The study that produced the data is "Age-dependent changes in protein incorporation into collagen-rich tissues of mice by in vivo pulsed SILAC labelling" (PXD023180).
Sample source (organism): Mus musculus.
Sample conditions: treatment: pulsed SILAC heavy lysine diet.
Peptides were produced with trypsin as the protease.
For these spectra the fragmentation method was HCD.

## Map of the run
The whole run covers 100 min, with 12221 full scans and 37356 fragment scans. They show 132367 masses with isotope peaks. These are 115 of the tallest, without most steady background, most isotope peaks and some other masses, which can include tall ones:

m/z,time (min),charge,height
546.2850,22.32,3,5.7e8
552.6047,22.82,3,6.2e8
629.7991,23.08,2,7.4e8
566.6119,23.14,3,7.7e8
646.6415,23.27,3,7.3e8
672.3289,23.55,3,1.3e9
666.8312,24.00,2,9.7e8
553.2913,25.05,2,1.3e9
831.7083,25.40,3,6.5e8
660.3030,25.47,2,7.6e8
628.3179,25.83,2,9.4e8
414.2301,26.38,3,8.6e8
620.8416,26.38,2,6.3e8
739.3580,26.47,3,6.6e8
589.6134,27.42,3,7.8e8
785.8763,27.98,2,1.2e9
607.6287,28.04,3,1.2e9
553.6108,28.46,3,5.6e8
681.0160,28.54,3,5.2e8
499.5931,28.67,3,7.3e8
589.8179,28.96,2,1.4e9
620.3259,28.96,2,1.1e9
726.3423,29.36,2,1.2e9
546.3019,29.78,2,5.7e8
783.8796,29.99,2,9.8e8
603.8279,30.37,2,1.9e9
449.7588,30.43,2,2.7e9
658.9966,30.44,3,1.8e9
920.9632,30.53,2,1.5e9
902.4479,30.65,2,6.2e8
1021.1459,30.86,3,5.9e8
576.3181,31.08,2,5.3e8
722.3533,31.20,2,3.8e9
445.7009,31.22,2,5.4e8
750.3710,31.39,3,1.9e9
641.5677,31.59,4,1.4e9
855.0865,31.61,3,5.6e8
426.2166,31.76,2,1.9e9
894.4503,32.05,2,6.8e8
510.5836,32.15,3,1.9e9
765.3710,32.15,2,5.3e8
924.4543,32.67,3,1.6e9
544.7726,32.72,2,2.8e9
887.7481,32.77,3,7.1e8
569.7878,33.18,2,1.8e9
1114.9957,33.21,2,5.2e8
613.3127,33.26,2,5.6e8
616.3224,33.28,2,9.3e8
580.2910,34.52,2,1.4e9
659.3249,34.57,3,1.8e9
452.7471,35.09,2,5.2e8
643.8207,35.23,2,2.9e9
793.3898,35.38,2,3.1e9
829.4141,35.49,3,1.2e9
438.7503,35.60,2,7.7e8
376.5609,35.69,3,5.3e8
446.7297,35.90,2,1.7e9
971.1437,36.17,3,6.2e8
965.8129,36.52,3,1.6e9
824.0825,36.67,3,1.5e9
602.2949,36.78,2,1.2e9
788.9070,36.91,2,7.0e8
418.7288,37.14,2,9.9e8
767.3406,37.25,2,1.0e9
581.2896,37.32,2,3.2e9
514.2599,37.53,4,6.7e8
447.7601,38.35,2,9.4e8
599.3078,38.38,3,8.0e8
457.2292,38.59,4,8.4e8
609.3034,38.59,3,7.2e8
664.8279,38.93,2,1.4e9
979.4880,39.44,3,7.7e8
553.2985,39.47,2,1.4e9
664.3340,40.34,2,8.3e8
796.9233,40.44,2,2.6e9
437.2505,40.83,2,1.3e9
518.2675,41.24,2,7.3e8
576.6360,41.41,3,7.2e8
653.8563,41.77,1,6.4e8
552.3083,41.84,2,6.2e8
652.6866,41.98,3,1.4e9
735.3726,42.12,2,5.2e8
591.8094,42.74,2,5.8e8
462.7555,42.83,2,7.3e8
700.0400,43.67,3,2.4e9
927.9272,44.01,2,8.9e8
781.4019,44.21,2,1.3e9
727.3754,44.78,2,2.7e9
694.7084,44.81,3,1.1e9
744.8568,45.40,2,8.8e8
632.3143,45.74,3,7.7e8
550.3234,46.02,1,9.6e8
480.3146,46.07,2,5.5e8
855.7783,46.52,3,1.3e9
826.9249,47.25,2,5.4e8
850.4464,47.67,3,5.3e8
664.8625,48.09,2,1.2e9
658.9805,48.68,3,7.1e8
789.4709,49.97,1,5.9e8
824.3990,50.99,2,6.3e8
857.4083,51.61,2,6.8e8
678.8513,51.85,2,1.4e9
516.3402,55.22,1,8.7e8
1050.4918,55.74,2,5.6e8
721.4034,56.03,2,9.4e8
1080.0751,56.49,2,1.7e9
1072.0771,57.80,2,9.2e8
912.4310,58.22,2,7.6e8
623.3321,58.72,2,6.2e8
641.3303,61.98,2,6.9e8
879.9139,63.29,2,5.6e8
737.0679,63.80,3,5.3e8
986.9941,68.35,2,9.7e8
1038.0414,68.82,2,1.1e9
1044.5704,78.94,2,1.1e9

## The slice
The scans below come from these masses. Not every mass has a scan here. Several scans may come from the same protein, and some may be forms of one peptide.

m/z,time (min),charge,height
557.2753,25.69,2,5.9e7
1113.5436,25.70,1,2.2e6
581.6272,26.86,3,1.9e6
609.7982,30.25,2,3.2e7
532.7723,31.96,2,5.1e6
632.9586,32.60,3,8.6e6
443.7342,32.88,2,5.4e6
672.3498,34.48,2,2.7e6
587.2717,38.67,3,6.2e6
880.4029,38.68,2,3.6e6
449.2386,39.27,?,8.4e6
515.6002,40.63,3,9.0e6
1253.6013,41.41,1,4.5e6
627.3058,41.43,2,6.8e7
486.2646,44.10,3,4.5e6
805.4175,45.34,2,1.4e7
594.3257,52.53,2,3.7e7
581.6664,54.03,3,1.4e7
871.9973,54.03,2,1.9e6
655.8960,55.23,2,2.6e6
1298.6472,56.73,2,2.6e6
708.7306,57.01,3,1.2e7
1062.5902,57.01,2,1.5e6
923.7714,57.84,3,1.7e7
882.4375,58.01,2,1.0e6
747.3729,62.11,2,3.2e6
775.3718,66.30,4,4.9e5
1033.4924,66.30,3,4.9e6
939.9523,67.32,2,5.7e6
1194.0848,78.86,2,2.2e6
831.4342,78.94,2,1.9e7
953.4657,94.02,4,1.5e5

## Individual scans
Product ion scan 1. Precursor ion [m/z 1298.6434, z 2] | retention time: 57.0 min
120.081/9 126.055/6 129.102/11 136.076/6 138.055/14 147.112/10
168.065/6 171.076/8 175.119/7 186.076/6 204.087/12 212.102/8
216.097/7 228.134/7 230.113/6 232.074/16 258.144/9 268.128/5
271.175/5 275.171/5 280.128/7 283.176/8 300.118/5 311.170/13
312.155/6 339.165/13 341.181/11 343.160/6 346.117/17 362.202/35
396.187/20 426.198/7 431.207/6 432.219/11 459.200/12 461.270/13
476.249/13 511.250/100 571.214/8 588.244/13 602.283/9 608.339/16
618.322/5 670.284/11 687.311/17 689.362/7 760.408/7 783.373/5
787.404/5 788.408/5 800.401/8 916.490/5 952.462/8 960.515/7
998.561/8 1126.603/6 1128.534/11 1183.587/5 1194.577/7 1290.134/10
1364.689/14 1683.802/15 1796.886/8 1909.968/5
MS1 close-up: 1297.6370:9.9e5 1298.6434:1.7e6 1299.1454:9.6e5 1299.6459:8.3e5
Match: AC(cam)NLEVILGFDGSRDQNVFVSQK
Probability: 99%
Source protein: Collagen alpha-3(VI) chain (Col6a3, E9PWQ3)
Ion assignments:
y1: 147.112
y2: 275.171
y3: 362.202
y4: 461.270
y5: 608.339
y12: 1364.689
y15: 1683.802
y16: 1796.886
y17: 1909.968
b2: 232.074
b3: 346.117
b4: 459.200
b5: 588.244
b6: 687.311
b7: 800.401
y1-H2O: 129.102
y2-NH3: 258.144
b5-NH3: 571.214
b6-NH3: 670.284
b7-NH3: 783.373
a4: 431.207
p-NH3++: 1290.134
imm. F: 120.081

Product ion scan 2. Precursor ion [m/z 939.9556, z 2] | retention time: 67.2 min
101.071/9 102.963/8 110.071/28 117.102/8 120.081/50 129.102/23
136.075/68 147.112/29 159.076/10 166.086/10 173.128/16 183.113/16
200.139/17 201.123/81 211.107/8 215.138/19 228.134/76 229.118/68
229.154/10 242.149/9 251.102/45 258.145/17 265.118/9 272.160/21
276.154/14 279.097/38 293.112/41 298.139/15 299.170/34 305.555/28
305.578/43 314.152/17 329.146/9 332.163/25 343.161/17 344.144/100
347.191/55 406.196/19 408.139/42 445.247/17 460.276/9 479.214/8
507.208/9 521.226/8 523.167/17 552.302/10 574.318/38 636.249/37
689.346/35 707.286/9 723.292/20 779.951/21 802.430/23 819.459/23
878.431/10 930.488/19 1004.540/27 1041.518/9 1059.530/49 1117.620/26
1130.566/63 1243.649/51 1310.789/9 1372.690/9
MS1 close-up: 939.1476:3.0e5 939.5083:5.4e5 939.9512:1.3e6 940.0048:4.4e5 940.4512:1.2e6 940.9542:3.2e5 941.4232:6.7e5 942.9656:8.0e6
Match: DLDYELAEQLDNIAEK
Probability: 99%
Source protein: Collagen alpha-3(VI) chain (Col6a3, E9PWQ3)
Ion assignments:
y1: 147.112
y2: 276.154
y3: 347.191
y4: 460.276
y5: 574.318
y6: 689.346
y7: 802.430
y8: 930.488
y9: 1059.530
y10: 1130.566
y11: 1243.649
y12: 1372.690
b2: 229.118
b3: 344.144
b4: 507.208
b5: 636.249
y1-H2O: 129.102
y2-H2O: 258.145
y9-H2O: 1041.518
b2-H2O: 211.107
a2: 201.123
a4: 479.214
internal NI-CO: 200.139
internal NI: 228.134
internal QL: 242.149
internal DY-CO: 251.102
internal YE-CO: 265.118
internal DY: 279.097
internal YE: 293.112
internal NIA: 299.170
internal AEQ: 329.146
internal LDN: 343.161
internal YEL: 406.196
internal DYE: 408.139
internal LDYE: 521.226
imm. Q: 101.071
imm. Y: 136.075

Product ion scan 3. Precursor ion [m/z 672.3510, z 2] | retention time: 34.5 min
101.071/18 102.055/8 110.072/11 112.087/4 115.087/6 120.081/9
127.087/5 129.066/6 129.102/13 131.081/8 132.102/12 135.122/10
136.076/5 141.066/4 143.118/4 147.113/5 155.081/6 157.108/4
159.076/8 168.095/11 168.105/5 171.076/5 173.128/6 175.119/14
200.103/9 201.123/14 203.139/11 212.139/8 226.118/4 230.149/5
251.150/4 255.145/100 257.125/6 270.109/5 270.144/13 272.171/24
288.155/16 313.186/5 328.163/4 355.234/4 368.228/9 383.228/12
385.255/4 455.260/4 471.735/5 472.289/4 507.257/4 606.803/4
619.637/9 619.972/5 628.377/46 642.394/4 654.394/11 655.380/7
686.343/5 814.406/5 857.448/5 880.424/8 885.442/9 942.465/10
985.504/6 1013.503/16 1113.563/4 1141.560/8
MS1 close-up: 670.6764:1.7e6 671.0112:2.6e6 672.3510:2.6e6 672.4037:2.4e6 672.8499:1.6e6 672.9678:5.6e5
Match: ASEELRQAGAQAL
Probability: 99%
Source protein: Collagen alpha-3(VI) chain (Col6a3, E9PWQ3)
Ion assignments:
y1: 132.102
y2: 203.139
b2: 159.076
b6: 686.343
b7: 814.406
b8: 885.442
b9: 942.465
b9++: 471.735
b10: 1013.503
b10++: 507.257
b11: 1141.560
b12++: 606.803
y3-H2O: 313.186
b2-H2O: 141.066
b3-H2O: 270.109
a2: 131.081
a8: 857.448
a10: 985.504
a11: 1113.563
imm. Q: 101.071
imm. E: 102.055
imm. R-NH3: 112.087

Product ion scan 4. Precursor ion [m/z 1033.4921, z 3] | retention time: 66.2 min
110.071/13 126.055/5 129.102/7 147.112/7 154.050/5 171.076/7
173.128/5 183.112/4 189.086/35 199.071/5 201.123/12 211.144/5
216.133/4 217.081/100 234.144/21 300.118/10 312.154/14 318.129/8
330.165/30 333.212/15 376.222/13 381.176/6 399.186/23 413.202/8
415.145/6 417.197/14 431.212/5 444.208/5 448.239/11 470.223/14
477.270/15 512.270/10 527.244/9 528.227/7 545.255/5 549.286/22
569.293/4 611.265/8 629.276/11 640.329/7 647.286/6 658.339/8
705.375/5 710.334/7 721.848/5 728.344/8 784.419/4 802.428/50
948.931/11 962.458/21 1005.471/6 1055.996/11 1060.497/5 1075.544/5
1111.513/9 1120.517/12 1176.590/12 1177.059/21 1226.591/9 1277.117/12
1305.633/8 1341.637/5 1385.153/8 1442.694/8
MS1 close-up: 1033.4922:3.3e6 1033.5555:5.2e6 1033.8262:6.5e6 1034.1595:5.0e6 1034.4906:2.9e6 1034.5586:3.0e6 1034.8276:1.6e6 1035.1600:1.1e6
Match: SELSETVLETLHDAMHETLC(cam)PGVTDVSK
Probability: 99%
Source protein: Collagen alpha-3(VI) chain (Col6a3, E9PWQ3)
Ion assignments:
y1: 147.112
y2: 234.144
y3: 333.212
y4: 448.239
y5: 549.286
y7: 705.375
y8: 802.428
y9: 962.458
y10: 1075.544
y11: 1176.590
y12: 1305.633
y13: 1442.694
y13++: 721.848
y17++: 948.931
y18++: 1005.471
y19++: 1055.996
y20++: 1120.517
y21++: 1177.059
y22++: 1226.591
y23++: 1277.117
y24++: 1341.637
y25++: 1385.153
b2: 217.081
b3: 330.165
b4: 417.197
b6: 647.286
y1-H2O: 129.102
y2-H2O: 216.133
y4-NH3: 431.212
y8-H2O: 784.419
y20-H2O++: 1111.513
b2-H2O: 199.071
b3-H2O: 312.154
b4-H2O: 399.186
b5-H2O: 528.227
b6-H2O: 629.276
b7-H2O: 728.344
a2: 189.086
internal LS-CO: 173.128
internal LS-H2O: 183.112
internal LS: 201.123
internal SET-H2O: 300.118
internal SET: 318.129
internal PGVTD: 470.223
internal PGVTDV: 569.293
imm. H: 110.071

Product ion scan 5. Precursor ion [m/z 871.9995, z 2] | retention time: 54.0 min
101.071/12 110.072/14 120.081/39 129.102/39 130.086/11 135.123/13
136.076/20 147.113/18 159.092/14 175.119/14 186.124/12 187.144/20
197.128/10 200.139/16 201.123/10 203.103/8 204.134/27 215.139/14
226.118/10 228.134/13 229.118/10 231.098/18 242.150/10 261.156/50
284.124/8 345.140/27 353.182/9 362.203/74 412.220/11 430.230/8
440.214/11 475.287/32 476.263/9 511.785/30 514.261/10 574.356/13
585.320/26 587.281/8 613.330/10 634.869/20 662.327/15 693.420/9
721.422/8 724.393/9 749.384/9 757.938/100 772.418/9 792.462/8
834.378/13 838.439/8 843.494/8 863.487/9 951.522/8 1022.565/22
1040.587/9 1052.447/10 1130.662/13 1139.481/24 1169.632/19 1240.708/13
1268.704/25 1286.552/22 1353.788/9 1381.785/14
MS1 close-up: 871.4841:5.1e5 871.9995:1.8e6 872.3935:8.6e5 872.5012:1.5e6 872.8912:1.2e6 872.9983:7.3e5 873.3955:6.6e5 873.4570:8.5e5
Match: LDERVPQIAFVITGGK
Probability: 90%
Source protein: Collagen alpha-3(VI) chain (Col6a3, E9PWQ3)
Ion assignments:
y1: 147.113
y2: 204.134
y3: 261.156
y4: 362.203
y5: 475.287
y6: 574.356
y7: 721.422
y8: 792.462
y11: 1130.662
y13++: 693.420
y14++: 757.938
b2: 229.118
b4: 514.261
b5: 613.330
b7: 838.439
b8: 951.522
b8++: 476.263
b9: 1022.565
b9++: 511.785
b10: 1169.632
b10++: 585.320
b11: 1268.704
b12: 1381.785
y1-H2O: 129.102
y1-NH3: 130.086
y2-H2O: 186.124
a2: 201.123
a11: 1240.708
a12: 1353.788
p-NH3++: 863.487
internal IT-CO: 187.144
internal VP: 197.128
internal IT: 215.139
internal PQ: 226.118
internal QI: 242.150
imm. Q: 101.071
imm. F: 120.081

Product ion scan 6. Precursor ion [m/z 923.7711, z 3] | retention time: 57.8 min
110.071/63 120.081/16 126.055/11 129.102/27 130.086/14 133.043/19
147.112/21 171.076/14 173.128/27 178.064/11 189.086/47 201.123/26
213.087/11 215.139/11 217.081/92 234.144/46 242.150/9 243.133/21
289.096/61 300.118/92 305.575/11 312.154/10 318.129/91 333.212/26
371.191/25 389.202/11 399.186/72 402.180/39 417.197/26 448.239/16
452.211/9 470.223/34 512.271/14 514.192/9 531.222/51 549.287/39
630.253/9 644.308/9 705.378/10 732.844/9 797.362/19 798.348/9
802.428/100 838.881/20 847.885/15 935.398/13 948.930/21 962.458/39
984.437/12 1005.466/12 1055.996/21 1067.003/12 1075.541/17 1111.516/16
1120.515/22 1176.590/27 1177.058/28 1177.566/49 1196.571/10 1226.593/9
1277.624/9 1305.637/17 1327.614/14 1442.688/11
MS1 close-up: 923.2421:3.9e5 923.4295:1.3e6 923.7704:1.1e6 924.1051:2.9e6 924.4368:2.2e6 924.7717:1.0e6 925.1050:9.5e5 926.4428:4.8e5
Compared with scan 4, the neutral mass is about 329.16 Da lighter. Shared peaks include that scan's y12, y13, y17++, y18++, y19++, y20++, y21++ and y22++. Shifted by that mass: that scan's b6 to 318.129 (b3 here).
Match: SETVLETLHDAMHETLC(cam)PGVTDVSK
Probability: 99%
Source protein: Collagen alpha-3(VI) chain (Col6a3, E9PWQ3)
Ion assignments:
y1: 147.112
y2: 234.144
y3: 333.212
y4: 448.239
y5: 549.287
y7: 705.378
y8: 802.428
y9: 962.458
y10: 1075.541
y11: 1176.590
y12: 1305.637
y13: 1442.688
y17++: 948.930
y18++: 1005.466
y19++: 1055.996
y20++: 1120.515
y21++: 1177.058
y22++: 1226.593
b2: 217.081
b3: 318.129
b4: 417.197
b11: 1196.571
b12: 1327.614
b13++: 732.844
b14++: 797.362
b15++: 847.885
b17++: 984.437
y1-H2O: 129.102
y1-NH3: 130.086
y12-H2O++: 644.308
y20-H2O++: 1111.516
b3-H2O: 300.118
b4-H2O: 399.186
b5-H2O: 512.271
b15-H2O++: 838.881
a2: 189.086
a4: 389.202
internal TV-CO: 173.128
internal TV: 201.123
internal TL: 215.139
internal LE: 243.133
internal PGVTD: 470.223
imm. H: 110.071
imm. C(cam): 133.043
y21++ isotope: 1177.566

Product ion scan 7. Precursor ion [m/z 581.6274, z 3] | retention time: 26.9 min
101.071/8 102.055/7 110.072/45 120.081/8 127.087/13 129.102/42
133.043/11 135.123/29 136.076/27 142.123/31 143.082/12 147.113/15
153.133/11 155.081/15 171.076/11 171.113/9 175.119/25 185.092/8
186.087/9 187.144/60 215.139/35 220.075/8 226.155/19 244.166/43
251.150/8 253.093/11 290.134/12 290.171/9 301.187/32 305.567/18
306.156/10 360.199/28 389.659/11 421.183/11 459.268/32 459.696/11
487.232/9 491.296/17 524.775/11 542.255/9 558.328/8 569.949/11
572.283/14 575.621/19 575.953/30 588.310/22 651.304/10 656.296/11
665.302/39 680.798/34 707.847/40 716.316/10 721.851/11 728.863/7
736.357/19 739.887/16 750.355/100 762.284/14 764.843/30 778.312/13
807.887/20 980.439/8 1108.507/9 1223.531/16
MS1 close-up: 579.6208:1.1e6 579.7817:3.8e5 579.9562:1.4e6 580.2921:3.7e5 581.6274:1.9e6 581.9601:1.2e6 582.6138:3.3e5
Match: C(cam)SGERGDRGPIGSIGPK
Probability: 90%
Source protein: Collagen alpha-3(VI) chain (Col6a3, E9PWQ3)
Ion assignments:
y1: 147.113
y2: 244.166
y3: 301.187
y6: 558.328
y10++: 491.296
b7: 762.284
b8++: 459.696
b13++: 665.302
b14++: 721.851
b15++: 750.355
y1-H2O: 129.102
y2-H2O: 226.155
y15-NH3++: 739.887
b13-H2O++: 656.296
a1: 133.043
a2: 220.075
p-H2O+++: 575.621
p-NH3+++: 575.953
imm. E: 102.055

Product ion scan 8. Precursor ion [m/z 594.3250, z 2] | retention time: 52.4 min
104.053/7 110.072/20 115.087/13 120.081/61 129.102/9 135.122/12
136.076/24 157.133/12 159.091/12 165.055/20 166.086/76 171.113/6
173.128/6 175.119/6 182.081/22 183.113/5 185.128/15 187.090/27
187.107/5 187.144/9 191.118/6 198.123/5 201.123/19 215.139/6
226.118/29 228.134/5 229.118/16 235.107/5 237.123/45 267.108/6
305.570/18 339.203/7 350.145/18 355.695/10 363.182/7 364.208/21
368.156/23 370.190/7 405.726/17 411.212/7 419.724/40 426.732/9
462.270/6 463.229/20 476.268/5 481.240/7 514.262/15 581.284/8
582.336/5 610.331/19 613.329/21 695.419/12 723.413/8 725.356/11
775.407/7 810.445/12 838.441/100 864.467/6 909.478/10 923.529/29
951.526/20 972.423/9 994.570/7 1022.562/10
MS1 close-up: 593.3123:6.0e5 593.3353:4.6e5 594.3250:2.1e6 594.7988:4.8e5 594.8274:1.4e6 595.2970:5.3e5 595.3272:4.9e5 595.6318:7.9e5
Relative to scan 5, this peptide measures about 555.35 Da lighter. Shared peaks include that scan's b2, b4, b5, b7, b8, b8++ and b9.
Match: LDERVPQIAF
Probability: 99%
Source protein: Collagen alpha-3(VI) chain (Col6a3, E9PWQ3)
Ion assignments:
y1: 166.086
y2: 237.123
b2: 229.118
b4: 514.262
b5: 613.329
b6++: 355.695
b7: 838.441
b7++: 419.724
b8: 951.526
b8++: 476.268
b9: 1022.562
b7-NH3++: 411.212
a2: 201.123
a7: 810.445
a8: 923.529
a9: 994.570
internal IA-CO: 157.133
internal IA: 185.128
internal PQ-CO: 198.123
internal PQ: 226.118
internal PQI: 339.203
imm. F: 120.081

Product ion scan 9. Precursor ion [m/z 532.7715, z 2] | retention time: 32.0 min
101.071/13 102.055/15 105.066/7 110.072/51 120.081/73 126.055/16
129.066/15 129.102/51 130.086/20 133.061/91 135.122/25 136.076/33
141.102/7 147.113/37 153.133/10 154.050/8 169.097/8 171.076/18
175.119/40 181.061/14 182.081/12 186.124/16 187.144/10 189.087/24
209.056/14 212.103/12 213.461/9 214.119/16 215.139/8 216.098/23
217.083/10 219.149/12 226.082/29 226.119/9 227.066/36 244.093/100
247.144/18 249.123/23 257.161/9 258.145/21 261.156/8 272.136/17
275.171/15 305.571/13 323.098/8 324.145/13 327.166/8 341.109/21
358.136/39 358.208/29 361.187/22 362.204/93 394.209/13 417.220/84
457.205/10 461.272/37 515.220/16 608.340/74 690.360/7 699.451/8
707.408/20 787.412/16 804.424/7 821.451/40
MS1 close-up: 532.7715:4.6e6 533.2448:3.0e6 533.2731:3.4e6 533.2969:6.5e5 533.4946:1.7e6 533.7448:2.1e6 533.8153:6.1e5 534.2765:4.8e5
Relative to scan 1, the neutral mass is about 1531.74 Da lighter. Shared peaks include scan 1's y1, y2, y3, y4 and y5.
Match: DQNVFVSQK
Probability: 99%
Source protein: Collagen alpha-3(VI) chain (Col6a3, E9PWQ3)
Ion assignments:
y1: 147.113
y2: 275.171
y3: 362.204
y4: 461.272
y5: 608.340
y6: 707.408
y7: 821.451
b2: 244.093
b3: 358.136
b4: 457.205
y1-H2O: 129.102
y1-NH3: 130.086
y2-H2O: 257.161
y2-NH3: 258.145
y7-NH3: 804.424
b2-H2O: 226.082
b2-NH3: 227.066
b3-NH3: 341.109
a2: 216.098
internal NV-CO: 186.124
internal NV: 214.119
internal VF-CO: 219.149
internal VF: 247.144
internal NVF: 361.187
imm. Q: 101.071
imm. F: 120.081

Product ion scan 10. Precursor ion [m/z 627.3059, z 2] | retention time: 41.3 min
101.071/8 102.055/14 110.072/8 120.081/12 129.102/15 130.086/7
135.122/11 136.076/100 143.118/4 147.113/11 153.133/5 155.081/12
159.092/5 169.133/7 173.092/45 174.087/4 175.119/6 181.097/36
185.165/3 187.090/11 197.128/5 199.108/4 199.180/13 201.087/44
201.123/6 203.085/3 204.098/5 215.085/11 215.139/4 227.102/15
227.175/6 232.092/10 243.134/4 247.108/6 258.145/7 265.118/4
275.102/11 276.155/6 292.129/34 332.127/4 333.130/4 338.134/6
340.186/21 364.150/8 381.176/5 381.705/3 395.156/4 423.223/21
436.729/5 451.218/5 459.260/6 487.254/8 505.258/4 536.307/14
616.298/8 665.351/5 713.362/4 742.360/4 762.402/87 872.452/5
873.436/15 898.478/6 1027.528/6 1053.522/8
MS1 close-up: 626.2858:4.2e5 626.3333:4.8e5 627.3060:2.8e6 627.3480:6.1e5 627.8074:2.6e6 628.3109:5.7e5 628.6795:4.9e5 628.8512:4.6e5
Match: AEYQPELFEK
Probability: 99%
Source protein: Collagen alpha-3(VI) chain (Col6a3, E9PWQ3)
Ion assignments:
y1: 147.113
y2: 276.155
y3: 423.223
y4: 536.307
y5: 665.351
y6: 762.402
y6++: 381.705
y8: 1053.522
b2: 201.087
b3: 364.150
y1-H2O: 129.102
y1-NH3: 130.086
y2-H2O: 258.145
y7-H2O: 872.452
y7-NH3: 873.436
y7-H2O++: 436.729
a2: 173.092
internal PE-CO: 199.108
internal EL-CO: 215.139
internal PE: 227.102
internal EL: 243.134
internal YQ: 292.129
internal PEL: 340.186
internal PELF: 487.254
internal PELFE: 616.298
imm. Q: 101.071
imm. E: 102.055
imm. F: 120.081
imm. Y: 136.076

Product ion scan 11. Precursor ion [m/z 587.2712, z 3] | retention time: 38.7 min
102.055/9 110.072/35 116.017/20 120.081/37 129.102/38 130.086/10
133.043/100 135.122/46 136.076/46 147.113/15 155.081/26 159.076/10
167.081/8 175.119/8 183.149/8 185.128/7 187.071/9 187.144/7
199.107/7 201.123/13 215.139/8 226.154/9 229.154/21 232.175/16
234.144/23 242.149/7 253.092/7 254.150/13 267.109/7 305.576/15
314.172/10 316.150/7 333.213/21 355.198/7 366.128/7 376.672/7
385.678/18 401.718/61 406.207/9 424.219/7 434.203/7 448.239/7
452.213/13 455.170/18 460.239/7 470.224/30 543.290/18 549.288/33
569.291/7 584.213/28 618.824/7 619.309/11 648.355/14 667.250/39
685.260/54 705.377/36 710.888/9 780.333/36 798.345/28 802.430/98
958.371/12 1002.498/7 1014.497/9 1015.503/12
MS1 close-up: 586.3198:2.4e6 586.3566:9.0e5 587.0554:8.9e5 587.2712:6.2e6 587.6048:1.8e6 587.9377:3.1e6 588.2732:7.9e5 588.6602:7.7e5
Against scan 6, the neutral mass is about 1009.50 Da lighter. Recurring here: that scan's y1, y2, y3, y4, y5, y7 and y8. Moved by the same mass: that scan's b11 to 187.071 (b2 here).
Match: DAMHETLC(cam)PGVTDVSK
Probability: 99%
Source protein: Collagen alpha-3(VI) chain (Col6a3, E9PWQ3)
Ion assignments:
y1: 147.113
y2: 234.144
y3: 333.213
y4: 448.239
y5: 549.288
y6: 648.355
y7: 705.377
y8: 802.430
y8++: 401.718
b2: 187.071
b4: 455.170
b5: 584.213
b6: 685.260
b7: 798.345
b8: 958.371
y1-H2O: 129.102
y1-NH3: 130.086
b6-H2O: 667.250
b7-H2O: 780.333
a2: 159.076
internal PG: 155.081
internal TL-CO: 187.144
internal VT: 201.123
internal TL: 215.139
internal PGV: 254.150
internal HE: 267.109
internal VTD: 316.150
internal PGVT: 355.198
internal PGVTD: 470.224
internal PGVTDV: 569.291
imm. E: 102.055
imm. H: 110.072
imm. C(cam): 133.043

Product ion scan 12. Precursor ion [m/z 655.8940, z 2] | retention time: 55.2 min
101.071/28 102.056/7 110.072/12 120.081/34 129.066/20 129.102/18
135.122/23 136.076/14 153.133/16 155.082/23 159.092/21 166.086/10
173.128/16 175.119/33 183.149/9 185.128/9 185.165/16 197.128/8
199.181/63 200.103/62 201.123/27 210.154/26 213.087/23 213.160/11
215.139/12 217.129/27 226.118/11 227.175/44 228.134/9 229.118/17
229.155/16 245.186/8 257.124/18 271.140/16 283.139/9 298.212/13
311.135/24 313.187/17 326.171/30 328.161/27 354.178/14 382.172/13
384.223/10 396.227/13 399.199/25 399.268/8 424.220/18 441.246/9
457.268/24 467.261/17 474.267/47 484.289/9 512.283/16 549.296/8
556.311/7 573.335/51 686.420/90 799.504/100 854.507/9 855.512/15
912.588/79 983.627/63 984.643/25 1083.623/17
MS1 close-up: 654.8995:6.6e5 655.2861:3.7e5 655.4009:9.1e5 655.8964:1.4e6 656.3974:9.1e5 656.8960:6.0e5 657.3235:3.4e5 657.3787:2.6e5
Match: AGAQALILVGLER
Probability: 99%
Source protein: Collagen alpha-3(VI) chain (Col6a3, E9PWQ3)
Ion assignments:
y1: 175.119
y4: 474.267
y5: 573.335
y6: 686.420
y7: 799.504
y8: 912.588
y9: 983.627
b2: 129.066
b3: 200.103
b4: 328.161
b5: 399.199
b6: 512.283
y5-NH3: 556.311
b4-NH3: 311.135
b5-NH3: 382.172
a2: 101.071
a6: 484.289
internal AL: 185.128
internal LV-CO: 185.165
internal LI-CO: 199.181
internal LV: 213.160
internal LI: 227.175
internal GAQ: 257.124
internal AQA: 271.140
internal ALI: 298.212
internal QAL: 313.187
internal AQAL: 384.223
imm. E: 102.056

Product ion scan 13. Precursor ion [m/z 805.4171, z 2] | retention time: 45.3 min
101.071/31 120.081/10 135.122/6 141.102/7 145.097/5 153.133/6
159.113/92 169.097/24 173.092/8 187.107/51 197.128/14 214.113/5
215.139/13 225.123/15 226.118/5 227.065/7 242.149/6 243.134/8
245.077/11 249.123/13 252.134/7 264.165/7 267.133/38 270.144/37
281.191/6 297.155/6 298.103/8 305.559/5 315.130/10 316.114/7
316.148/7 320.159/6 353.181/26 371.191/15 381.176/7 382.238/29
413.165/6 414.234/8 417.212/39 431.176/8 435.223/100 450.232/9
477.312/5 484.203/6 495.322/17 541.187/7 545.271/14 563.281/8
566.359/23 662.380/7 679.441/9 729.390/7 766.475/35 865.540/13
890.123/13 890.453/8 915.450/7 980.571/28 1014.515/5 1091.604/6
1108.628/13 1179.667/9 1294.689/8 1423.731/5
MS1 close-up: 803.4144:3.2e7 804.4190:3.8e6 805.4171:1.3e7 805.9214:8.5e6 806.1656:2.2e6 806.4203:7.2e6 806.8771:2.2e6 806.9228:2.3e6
Match: SVEDAQDVSLALTQK(+6)
Probability: 90%
Source protein: Collagen alpha-3(VI) chain (Col6a3, E9PWQ3)
Ion assignments:
y1: 153.133
y2: 281.191
y3: 382.238
y4: 495.322
y5: 566.359
y6: 679.441
y7: 766.475
y8: 865.540
y9: 980.571
y10: 1108.628
y11: 1179.667
y12: 1294.689
y13: 1423.731
b2: 187.107
b3: 316.148
b4: 431.176
y1-H2O: 135.122
y2-NH3: 264.165
y4-H2O: 477.312
y10-NH3: 1091.604
b2-H2O: 169.097
b4-H2O: 413.165
b5-H2O: 484.203
a2: 159.113
internal LT-H2O: 197.128
internal LT: 215.139
internal ED-H2O: 227.065
internal ED: 245.077
internal EDA-H2O: 298.103
internal DAQ: 315.130
internal EDA: 316.114
internal ALTQ: 414.234
imm. Q: 101.071

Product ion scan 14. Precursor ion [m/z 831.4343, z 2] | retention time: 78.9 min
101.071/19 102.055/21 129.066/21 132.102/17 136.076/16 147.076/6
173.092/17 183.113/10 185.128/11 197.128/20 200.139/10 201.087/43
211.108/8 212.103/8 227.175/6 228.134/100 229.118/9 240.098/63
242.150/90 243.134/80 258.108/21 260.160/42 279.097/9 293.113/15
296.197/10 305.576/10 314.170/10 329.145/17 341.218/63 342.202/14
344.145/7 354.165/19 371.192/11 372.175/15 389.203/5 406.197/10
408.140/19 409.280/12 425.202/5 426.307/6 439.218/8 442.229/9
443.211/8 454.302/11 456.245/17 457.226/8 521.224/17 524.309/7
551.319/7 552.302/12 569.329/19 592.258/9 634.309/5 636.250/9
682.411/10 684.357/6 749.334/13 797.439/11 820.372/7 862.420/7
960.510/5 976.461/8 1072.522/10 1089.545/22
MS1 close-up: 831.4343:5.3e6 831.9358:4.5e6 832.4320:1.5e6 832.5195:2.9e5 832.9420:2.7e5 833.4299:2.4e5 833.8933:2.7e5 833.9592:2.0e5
Match: LNLLDLDYELAEQL
Probability: 99%
Source protein: Collagen alpha-3(VI) chain (Col6a3, E9PWQ3)
Ion assignments:
y1: 132.102
y2: 260.160
y3: 389.203
b2: 228.134
b3: 341.218
b4: 454.302
b5: 569.329
b6: 682.411
b7: 797.439
b8: 960.510
b9: 1089.545
y2-H2O: 242.150
y2-NH3: 243.134
y3-H2O: 371.192
y3-NH3: 372.175
y4-H2O: 442.229
y4-NH3: 443.211
y6-H2O: 684.357
b2-NH3: 211.108
b5-H2O: 551.319
b5-NH3: 552.302
b9-NH3: 1072.522
a2: 200.139
a4: 426.307
internal AE-CO: 173.092
internal LA: 185.128
internal AE: 201.087
internal LL: 227.175
internal LD: 229.118
internal EQ-H2O: 240.098
internal EQ: 258.108
internal DY: 279.097
internal YE: 293.113
internal ELA: 314.170
internal AEQ: 329.145
internal LLD: 342.202
internal DLD: 344.145
internal YEL: 406.197
internal DYE: 408.140
internal NLLD: 456.245
internal LDLD: 457.226
internal LDYE: 521.224
imm. Q: 101.071
imm. E: 102.055
imm. Y: 136.076

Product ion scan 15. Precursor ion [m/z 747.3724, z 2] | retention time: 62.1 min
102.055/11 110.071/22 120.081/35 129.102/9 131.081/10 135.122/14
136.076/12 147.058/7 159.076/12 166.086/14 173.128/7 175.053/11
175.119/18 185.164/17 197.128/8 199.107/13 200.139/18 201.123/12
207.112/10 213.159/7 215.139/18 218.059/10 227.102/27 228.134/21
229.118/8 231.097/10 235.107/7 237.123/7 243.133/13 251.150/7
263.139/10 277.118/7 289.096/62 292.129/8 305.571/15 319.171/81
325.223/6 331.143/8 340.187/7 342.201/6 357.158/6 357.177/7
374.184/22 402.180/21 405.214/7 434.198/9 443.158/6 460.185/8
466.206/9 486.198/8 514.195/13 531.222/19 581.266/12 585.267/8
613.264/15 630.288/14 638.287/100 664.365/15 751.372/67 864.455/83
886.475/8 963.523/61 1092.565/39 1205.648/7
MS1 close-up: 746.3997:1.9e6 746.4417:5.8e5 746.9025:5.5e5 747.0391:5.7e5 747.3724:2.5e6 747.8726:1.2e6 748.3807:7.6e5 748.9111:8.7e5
Match: ACNLEVILGFDGSR
Probability: 99%
Source protein: Collagen alpha-3(VI) chain (Col6a3, E9PWQ3)
Ion assignments:
y1: 175.119
y3: 319.171
y4: 434.198
y5: 581.266
y6: 638.287
y7: 751.372
y8: 864.455
y9: 963.523
y10: 1092.565
y11: 1205.648
b2: 175.053
b3: 289.096
b4: 402.180
b5: 531.222
b6: 630.288
b5-NH3: 514.195
b6-NH3: 613.264
a2: 147.058
a4: 374.184
internal VI-CO: 185.164
internal NL-CO: 200.139
internal EV-CO: 201.123
internal VI: 213.159
internal LE-CO: 215.139
internal CN: 218.059
internal NL: 228.134
internal EV: 229.118
internal LE: 243.133
internal CNL: 331.143
internal LEV: 342.201
internal NLE: 357.177
internal CNLE: 460.185
imm. E: 102.055
imm. F: 120.081

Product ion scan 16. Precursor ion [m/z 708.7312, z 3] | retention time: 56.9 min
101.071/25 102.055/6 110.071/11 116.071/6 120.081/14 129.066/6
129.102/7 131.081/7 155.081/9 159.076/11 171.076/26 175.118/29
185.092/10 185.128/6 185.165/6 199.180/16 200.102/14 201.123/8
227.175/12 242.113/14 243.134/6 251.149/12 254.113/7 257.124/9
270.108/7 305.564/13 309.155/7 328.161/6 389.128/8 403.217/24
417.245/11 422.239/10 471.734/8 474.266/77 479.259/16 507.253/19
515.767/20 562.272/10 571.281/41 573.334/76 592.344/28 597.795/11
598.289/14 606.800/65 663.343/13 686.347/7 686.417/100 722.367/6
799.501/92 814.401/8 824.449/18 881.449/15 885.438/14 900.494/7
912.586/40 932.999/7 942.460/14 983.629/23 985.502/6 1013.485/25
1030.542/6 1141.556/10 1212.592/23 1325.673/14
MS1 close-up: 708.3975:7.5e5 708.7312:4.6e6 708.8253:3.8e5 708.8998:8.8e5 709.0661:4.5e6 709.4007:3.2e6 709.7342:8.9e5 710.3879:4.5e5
Compared with scan 3, the neutral mass is about 780.48 Da heavier. Recurring here: scan 3's b6, b7, b8, b9, b9++, b10++, b11 and b12++. Shifted by that mass: scan 3's y1 to 912.586 (y8 here), y2 to 983.629 (y9 here).
Match: ASEELRQAGAQALILVGLER
Probability: 99%
Source protein: Collagen alpha-3(VI) chain (Col6a3, E9PWQ3)
Ion assignments:
y1: 175.118
y3: 417.245
y4: 474.266
y5: 573.334
y6: 686.417
y7: 799.501
y8: 912.586
y9: 983.629
b2: 159.076
b6: 686.347
b7: 814.401
b8: 885.438
b9: 942.460
b9++: 471.734
b10++: 507.253
b11: 1141.556
b11++: 571.281
b12: 1212.592
b12++: 606.800
b13: 1325.673
b13++: 663.343
b3-H2O: 270.108
b11-H2O++: 562.272
b12-H2O++: 597.795
b12-NH3++: 598.289
a2: 131.081
internal AG: 129.066
internal AL: 185.128
internal LI-CO: 199.180
internal QA: 200.102
internal LI: 227.175
internal EL: 243.134
internal QAG: 257.124
internal QAGA: 328.161
imm. Q: 101.071
imm. E: 102.055

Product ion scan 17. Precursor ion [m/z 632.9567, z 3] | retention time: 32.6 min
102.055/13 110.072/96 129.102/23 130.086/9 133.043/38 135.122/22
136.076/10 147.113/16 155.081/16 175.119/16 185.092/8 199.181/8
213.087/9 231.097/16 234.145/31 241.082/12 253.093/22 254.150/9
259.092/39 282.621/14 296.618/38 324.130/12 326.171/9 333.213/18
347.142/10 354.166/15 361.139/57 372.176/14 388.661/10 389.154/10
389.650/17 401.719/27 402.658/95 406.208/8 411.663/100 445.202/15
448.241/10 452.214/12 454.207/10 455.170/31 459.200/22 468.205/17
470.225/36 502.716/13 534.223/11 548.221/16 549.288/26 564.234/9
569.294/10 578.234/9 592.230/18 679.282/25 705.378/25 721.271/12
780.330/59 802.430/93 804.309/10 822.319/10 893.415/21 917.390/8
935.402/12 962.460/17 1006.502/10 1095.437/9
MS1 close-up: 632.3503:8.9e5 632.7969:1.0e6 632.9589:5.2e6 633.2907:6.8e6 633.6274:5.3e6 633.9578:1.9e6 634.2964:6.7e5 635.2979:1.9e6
Against scan 11, the neutral mass is about 137.06 Da heavier. The peaks in common include scan 11's y1, y2, y3, y4, y5, y7, y8 and y8++. Moved by the same mass: that scan's b2 to 324.130 (b3 here), b4 to 592.230 (b5 here), b5 to 721.271 (b6 here), b6 to 822.319 (b7 here), b7 to 935.402 (b8 here).
Match: HDAMHETLC(cam)PGVTDVSK
Probability: 99%
Source protein: Collagen alpha-3(VI) chain (Col6a3, E9PWQ3)
Ion assignments:
y1: 147.113
y2: 234.145
y3: 333.213
y4: 448.241
y5: 549.288
y7: 705.378
y8: 802.430
y8++: 401.719
y9: 962.460
b2: 253.093
b3: 324.130
b4: 455.170
b5: 592.230
b5++: 296.618
b6: 721.271
b6++: 361.139
b7: 822.319
b7++: 411.663
b8: 935.402
b8++: 468.205
b9: 1095.437
b9++: 548.221
y1-H2O: 129.102
y1-NH3: 130.086
b7-H2O: 804.309
b7-H2O++: 402.658
b8-H2O: 917.390
b8-H2O++: 459.200
a5: 564.234
internal PG: 155.081
internal ET-H2O: 213.087
internal ET: 231.097
internal PGV: 254.150
internal PGVTD: 470.225
internal PGVTDV: 569.294
imm. E: 102.055
imm. H: 110.072
imm. C(cam): 133.043

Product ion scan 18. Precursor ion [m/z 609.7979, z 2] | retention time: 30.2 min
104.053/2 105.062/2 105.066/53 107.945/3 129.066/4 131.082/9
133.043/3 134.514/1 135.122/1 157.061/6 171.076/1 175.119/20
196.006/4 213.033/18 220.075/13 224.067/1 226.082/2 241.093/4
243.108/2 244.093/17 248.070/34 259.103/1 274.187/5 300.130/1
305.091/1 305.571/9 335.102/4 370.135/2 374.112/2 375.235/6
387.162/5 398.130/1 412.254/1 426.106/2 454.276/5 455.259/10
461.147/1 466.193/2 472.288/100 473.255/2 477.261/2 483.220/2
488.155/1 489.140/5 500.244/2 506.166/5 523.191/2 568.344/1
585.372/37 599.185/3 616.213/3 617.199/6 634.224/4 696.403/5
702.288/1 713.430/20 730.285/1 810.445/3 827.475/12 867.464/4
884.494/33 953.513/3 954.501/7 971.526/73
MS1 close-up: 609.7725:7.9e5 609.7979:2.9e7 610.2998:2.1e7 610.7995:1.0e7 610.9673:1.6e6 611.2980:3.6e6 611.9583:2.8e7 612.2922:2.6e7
Match: SC(cam)SGNQLPTVR
Probability: 99%
Source protein: Collagen alpha-3(VI) chain (Col6a3, E9PWQ3)
Ion assignments:
y1: 175.119
y2: 274.187
y3: 375.235
y4: 472.288
y5: 585.372
y6: 713.430
y7: 827.475
y8: 884.494
y9: 971.526
b2: 248.070
b3: 335.102
b5: 506.166
b6: 634.224
y4-H2O: 454.276
y4-NH3: 455.259
y5-NH3: 568.344
y6-NH3: 696.403
y7-NH3: 810.445
y8-NH3: 867.464
y9-H2O: 953.513
y9-NH3: 954.501
y9-H2O++: 477.261
b4-H2O: 374.112
b5-H2O: 488.155
b5-NH3: 489.140
b6-H2O: 616.213
b6-NH3: 617.199
b7-NH3: 730.285
a2: 220.075
internal SGN-H2O: 241.093
internal NQ: 243.108
internal SGN: 259.103
internal GNQ: 300.130
internal C(cam)SG: 305.091
internal SGNQ: 387.162
imm. C(cam): 133.043

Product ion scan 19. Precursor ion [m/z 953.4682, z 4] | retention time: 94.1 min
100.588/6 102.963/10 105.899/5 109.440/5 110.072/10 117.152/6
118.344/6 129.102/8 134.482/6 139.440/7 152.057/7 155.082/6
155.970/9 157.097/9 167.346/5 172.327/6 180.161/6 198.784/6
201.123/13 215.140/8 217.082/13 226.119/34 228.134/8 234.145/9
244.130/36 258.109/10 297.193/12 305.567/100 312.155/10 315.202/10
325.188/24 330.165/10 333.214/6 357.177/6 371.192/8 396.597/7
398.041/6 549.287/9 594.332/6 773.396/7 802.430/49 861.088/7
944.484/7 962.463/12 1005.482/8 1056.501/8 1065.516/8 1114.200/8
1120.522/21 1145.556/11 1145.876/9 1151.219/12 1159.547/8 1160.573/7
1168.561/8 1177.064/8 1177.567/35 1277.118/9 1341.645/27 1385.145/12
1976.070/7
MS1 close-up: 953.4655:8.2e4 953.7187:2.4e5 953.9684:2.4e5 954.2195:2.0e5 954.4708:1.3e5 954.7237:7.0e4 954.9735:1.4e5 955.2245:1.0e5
Relative to scan 4, the neutral mass is about 712.39 Da heavier. The peaks in common include scan 4's y5, y8, y9, y18++, y20++, y21++, y23++ and y24++.
Match: VGSVQELSELSETVLETLHDAMHETLC(cam)PGVTDVSK
Probability: 90%
Source protein: Collagen alpha-3(VI) chain (Col6a3, E9PWQ3)
Ion assignments:
y2: 234.145
y3: 333.214
y5: 549.287
y8: 802.430
y9: 962.463
y18++: 1005.482
y20++: 1120.522
y21++: 1177.064
y23++: 1277.118
y24++: 1341.645
y30+++: 1114.200
b2: 157.097
b3: 244.130
y3-H2O: 315.202
y21-NH3++: 1168.561
b3-H2O: 226.119
b4-H2O: 325.188
a2: 129.102
internal PG: 155.082
internal LS: 201.123
internal TL: 215.140
internal SE: 217.082
internal VQ: 228.134
internal QE: 258.109
internal ELS-H2O: 312.155
internal ELS: 330.165
internal VQE: 357.177
internal QEL: 371.192
imm. H: 110.072

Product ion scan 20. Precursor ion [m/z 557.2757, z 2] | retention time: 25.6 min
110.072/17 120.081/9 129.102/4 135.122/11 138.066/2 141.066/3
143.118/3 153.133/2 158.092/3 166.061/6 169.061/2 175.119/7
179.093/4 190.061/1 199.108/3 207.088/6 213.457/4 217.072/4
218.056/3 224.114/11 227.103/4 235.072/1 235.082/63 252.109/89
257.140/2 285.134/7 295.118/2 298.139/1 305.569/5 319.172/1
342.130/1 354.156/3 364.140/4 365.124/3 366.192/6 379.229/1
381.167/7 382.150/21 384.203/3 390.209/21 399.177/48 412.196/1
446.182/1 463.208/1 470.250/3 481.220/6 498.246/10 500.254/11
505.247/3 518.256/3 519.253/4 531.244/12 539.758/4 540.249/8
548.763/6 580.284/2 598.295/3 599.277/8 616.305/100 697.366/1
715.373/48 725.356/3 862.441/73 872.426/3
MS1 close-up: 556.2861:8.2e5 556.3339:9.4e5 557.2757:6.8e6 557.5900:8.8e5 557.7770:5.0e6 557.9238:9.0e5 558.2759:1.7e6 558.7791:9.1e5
Match: NHFVPEAGSR
Probability: 99%
Source protein: Collagen alpha-3(VI) chain (Col6a3, E9PWQ3)
Ion assignments:
y1: 175.119
y3: 319.172
y4: 390.209
y5: 519.253
y6: 616.305
y7: 715.373
y8: 862.441
y9++: 500.254
b2: 252.109
b3: 399.177
b4: 498.246
y1-NH3: 158.092
y6-H2O: 598.295
y6-NH3: 599.277
y7-H2O: 697.366
b2-NH3: 235.082
b3-H2O: 381.167
b3-NH3: 382.150
b4-NH3: 481.220
a2: 224.114
a4: 470.250
p-NH3++: 548.763
internal PE-CO: 199.108
internal PE: 227.103
internal HF-CO: 257.140
internal HF: 285.134
internal PEA: 298.139
internal HFV: 384.203
imm. H: 110.072
imm. F: 120.081

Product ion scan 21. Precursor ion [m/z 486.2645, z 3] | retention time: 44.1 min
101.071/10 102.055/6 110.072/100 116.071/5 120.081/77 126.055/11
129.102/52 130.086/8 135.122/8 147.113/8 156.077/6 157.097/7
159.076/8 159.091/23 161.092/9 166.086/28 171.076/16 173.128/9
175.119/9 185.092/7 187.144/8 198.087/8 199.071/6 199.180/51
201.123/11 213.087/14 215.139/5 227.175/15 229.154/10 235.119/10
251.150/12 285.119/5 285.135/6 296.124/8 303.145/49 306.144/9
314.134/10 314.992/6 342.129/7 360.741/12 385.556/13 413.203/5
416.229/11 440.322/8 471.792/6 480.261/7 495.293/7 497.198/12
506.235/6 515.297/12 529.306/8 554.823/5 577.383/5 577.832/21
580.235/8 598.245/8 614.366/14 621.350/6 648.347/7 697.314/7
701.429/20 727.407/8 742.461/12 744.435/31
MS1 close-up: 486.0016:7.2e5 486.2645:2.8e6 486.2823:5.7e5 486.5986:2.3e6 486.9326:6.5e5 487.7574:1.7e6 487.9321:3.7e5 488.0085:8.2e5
Match: QSSPDTVKVVIHF
Probability: 99%
Source protein: Collagen alpha-3(VI) chain (Col6a3, E9PWQ3)
Ion assignments:
y1: 166.086
y2: 303.145
y3: 416.229
y4: 515.297
y5: 614.366
y6: 742.461
y8++: 471.792
y9++: 529.306
y10+++: 385.556
y11++: 621.350
y2-H2O: 285.135
b2-H2O: 198.087
b2-NH3: 199.071
b3-H2O: 285.119
b5-H2O: 497.198
b6-H2O: 598.245
b7-H2O: 697.314
a1: 101.071
p-H2O+++: 480.261
internal SP-CO: 157.097
internal TV-CO: 173.128
internal SP: 185.092
internal TV: 201.123
internal PD: 213.087
internal IH: 251.150
internal PDT-H2O: 296.124
internal PDT: 314.134
internal PDTV: 413.203
internal KVVI: 440.322
imm. H: 110.072
imm. F: 120.081

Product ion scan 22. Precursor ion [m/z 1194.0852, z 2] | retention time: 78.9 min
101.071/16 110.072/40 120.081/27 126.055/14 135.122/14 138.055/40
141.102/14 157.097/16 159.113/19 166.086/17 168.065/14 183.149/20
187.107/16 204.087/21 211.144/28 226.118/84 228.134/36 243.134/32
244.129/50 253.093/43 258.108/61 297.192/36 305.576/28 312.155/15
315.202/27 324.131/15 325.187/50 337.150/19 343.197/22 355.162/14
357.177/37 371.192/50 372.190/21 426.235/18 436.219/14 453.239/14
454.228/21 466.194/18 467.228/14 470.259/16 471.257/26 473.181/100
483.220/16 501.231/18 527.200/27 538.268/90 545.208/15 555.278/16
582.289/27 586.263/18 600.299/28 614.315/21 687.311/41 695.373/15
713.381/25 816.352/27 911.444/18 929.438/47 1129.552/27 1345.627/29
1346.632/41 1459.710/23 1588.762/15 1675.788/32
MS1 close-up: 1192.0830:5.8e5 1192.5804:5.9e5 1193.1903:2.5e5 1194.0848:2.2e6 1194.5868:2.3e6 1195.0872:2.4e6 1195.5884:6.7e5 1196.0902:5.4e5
Match: VGSVQELSELSETVLETLHDAM
Probability: 99%
Source protein: Collagen alpha-3(VI) chain (Col6a3, E9PWQ3)
Ion assignments:
y4: 473.181
y5: 586.263
y6: 687.311
y7: 816.352
y8: 929.438
y12: 1345.627
b2: 157.097
b3: 244.129
b4: 343.197
b5: 471.257
b6: 600.299
b7: 713.381
b3-H2O: 226.118
b4-H2O: 325.187
b5-NH3: 454.228
b6-H2O: 582.289
b7-H2O: 695.373
b9-H2O: 911.444
a4: 315.202
internal HDA: 324.131
internal VQE: 357.177
internal QEL: 371.192
internal GSVQ: 372.190
internal VQEL: 470.259
imm. Q: 101.071
imm. H: 110.072
y12 isotope: 1346.632

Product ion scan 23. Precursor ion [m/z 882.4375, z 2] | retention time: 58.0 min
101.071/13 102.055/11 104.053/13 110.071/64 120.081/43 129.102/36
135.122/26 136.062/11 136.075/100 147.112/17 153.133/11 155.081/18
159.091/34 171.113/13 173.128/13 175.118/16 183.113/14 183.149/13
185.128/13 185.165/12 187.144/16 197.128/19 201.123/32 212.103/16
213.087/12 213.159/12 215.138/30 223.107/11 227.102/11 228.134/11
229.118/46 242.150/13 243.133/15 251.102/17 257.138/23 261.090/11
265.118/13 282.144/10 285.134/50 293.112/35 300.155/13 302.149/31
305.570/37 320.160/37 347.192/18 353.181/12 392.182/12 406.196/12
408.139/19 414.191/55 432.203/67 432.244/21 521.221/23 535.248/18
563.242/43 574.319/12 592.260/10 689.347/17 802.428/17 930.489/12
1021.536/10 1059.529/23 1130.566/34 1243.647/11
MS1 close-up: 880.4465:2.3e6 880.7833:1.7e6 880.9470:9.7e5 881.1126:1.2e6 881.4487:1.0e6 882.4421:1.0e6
Compared with scan 2, this peptide measures about 115.04 Da lighter. Recurring here: that scan's y3, y5, y6, y7, y8, y9, y10 and y11. Moved by the same mass: scan 2's b4 to 392.182 (b3 here), b5 to 521.221 (b4 here).
Match: LDYELAEQLDNIAEK
Probability: 99%
Source protein: Collagen alpha-3(VI) chain (Col6a3, E9PWQ3)
Ion assignments:
y1: 147.112
y3: 347.192
y5: 574.319
y6: 689.347
y7: 802.428
y8: 930.489
y9: 1059.529
y10: 1130.566
y11: 1243.647
b2: 229.118
b3: 392.182
b4: 521.221
y1-H2O: 129.102
a2: 201.123
internal YEL: 406.196
internal DYE: 408.139
imm. Q: 101.071
imm. E: 102.055
imm. Y: 136.075

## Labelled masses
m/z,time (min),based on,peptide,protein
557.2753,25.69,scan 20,NHFVPEAGSR,Col6a3
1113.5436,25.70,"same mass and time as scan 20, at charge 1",NHFVPEAGSR,Col6a3
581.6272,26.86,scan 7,C(cam)SGERGDRGPIGSIGPK,Col6a3
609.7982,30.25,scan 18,SC(cam)SGNQLPTVR,Col6a3
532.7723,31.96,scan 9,DQNVFVSQK,Col6a3
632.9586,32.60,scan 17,HDAMHETLC(cam)PGVTDVSK,Col6a3
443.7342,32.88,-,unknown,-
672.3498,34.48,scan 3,ASEELRQAGAQAL,Col6a3
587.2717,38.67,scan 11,DAMHETLC(cam)PGVTDVSK,Col6a3
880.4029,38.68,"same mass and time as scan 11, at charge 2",DAMHETLC(cam)PGVTDVSK,Col6a3
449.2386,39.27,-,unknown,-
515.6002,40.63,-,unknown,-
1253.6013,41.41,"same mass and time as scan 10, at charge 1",AEYQPELFEK,Col6a3
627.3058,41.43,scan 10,AEYQPELFEK,Col6a3
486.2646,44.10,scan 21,QSSPDTVKVVIHF,Col6a3
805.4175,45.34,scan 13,SVEDAQDVSLALTQK(+6),Col6a3
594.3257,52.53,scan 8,LDERVPQIAF,Col6a3
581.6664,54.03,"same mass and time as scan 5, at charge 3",LDERVPQIAFVITGGK,Col6a3
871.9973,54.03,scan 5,LDERVPQIAFVITGGK,Col6a3
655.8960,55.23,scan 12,AGAQALILVGLER,Col6a3
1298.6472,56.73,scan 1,AC(cam)NLEVILGFDGSRDQNVFVSQK,Col6a3
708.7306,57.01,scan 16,ASEELRQAGAQALILVGLER,Col6a3
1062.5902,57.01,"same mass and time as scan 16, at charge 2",ASEELRQAGAQALILVGLER,Col6a3
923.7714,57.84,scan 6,SETVLETLHDAMHETLC(cam)PGVTDVSK,Col6a3
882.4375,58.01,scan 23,LDYELAEQLDNIAEK,Col6a3
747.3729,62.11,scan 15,ACNLEVILGFDGSR,Col6a3
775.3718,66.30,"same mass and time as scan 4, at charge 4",SELSETVLETLHDAMHETLC(cam)PGVTDVSK,Col6a3
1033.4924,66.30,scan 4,SELSETVLETLHDAMHETLC(cam)PGVTDVSK,Col6a3
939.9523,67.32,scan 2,DLDYELAEQLDNIAEK,Col6a3
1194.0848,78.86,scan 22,VGSVQELSELSETVLETLHDAM,Col6a3
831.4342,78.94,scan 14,LNLLDLDYELAEQL,Col6a3
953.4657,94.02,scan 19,VGSVQELSELSETVLETLHDAMHETLC(cam)PGVTDVSK,Col6a3

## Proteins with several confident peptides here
- Scans 1, 2, 3, 4, 5, 6, 7, 8, 9, 10, 11, 12, 13, 14, 15, 16, 17, 18, 19, 20, 21, 22 and 23: 23 peptides of Collagen alpha-3(VI) chain (Col6a3, E9PWQ3). These scans cover residues 1726-1766, 1796-1853, 1873-1883, 1901-1910, 1936-1948, 1962-1981, 2005-2024 and 2033-2049 of its 3284 residues.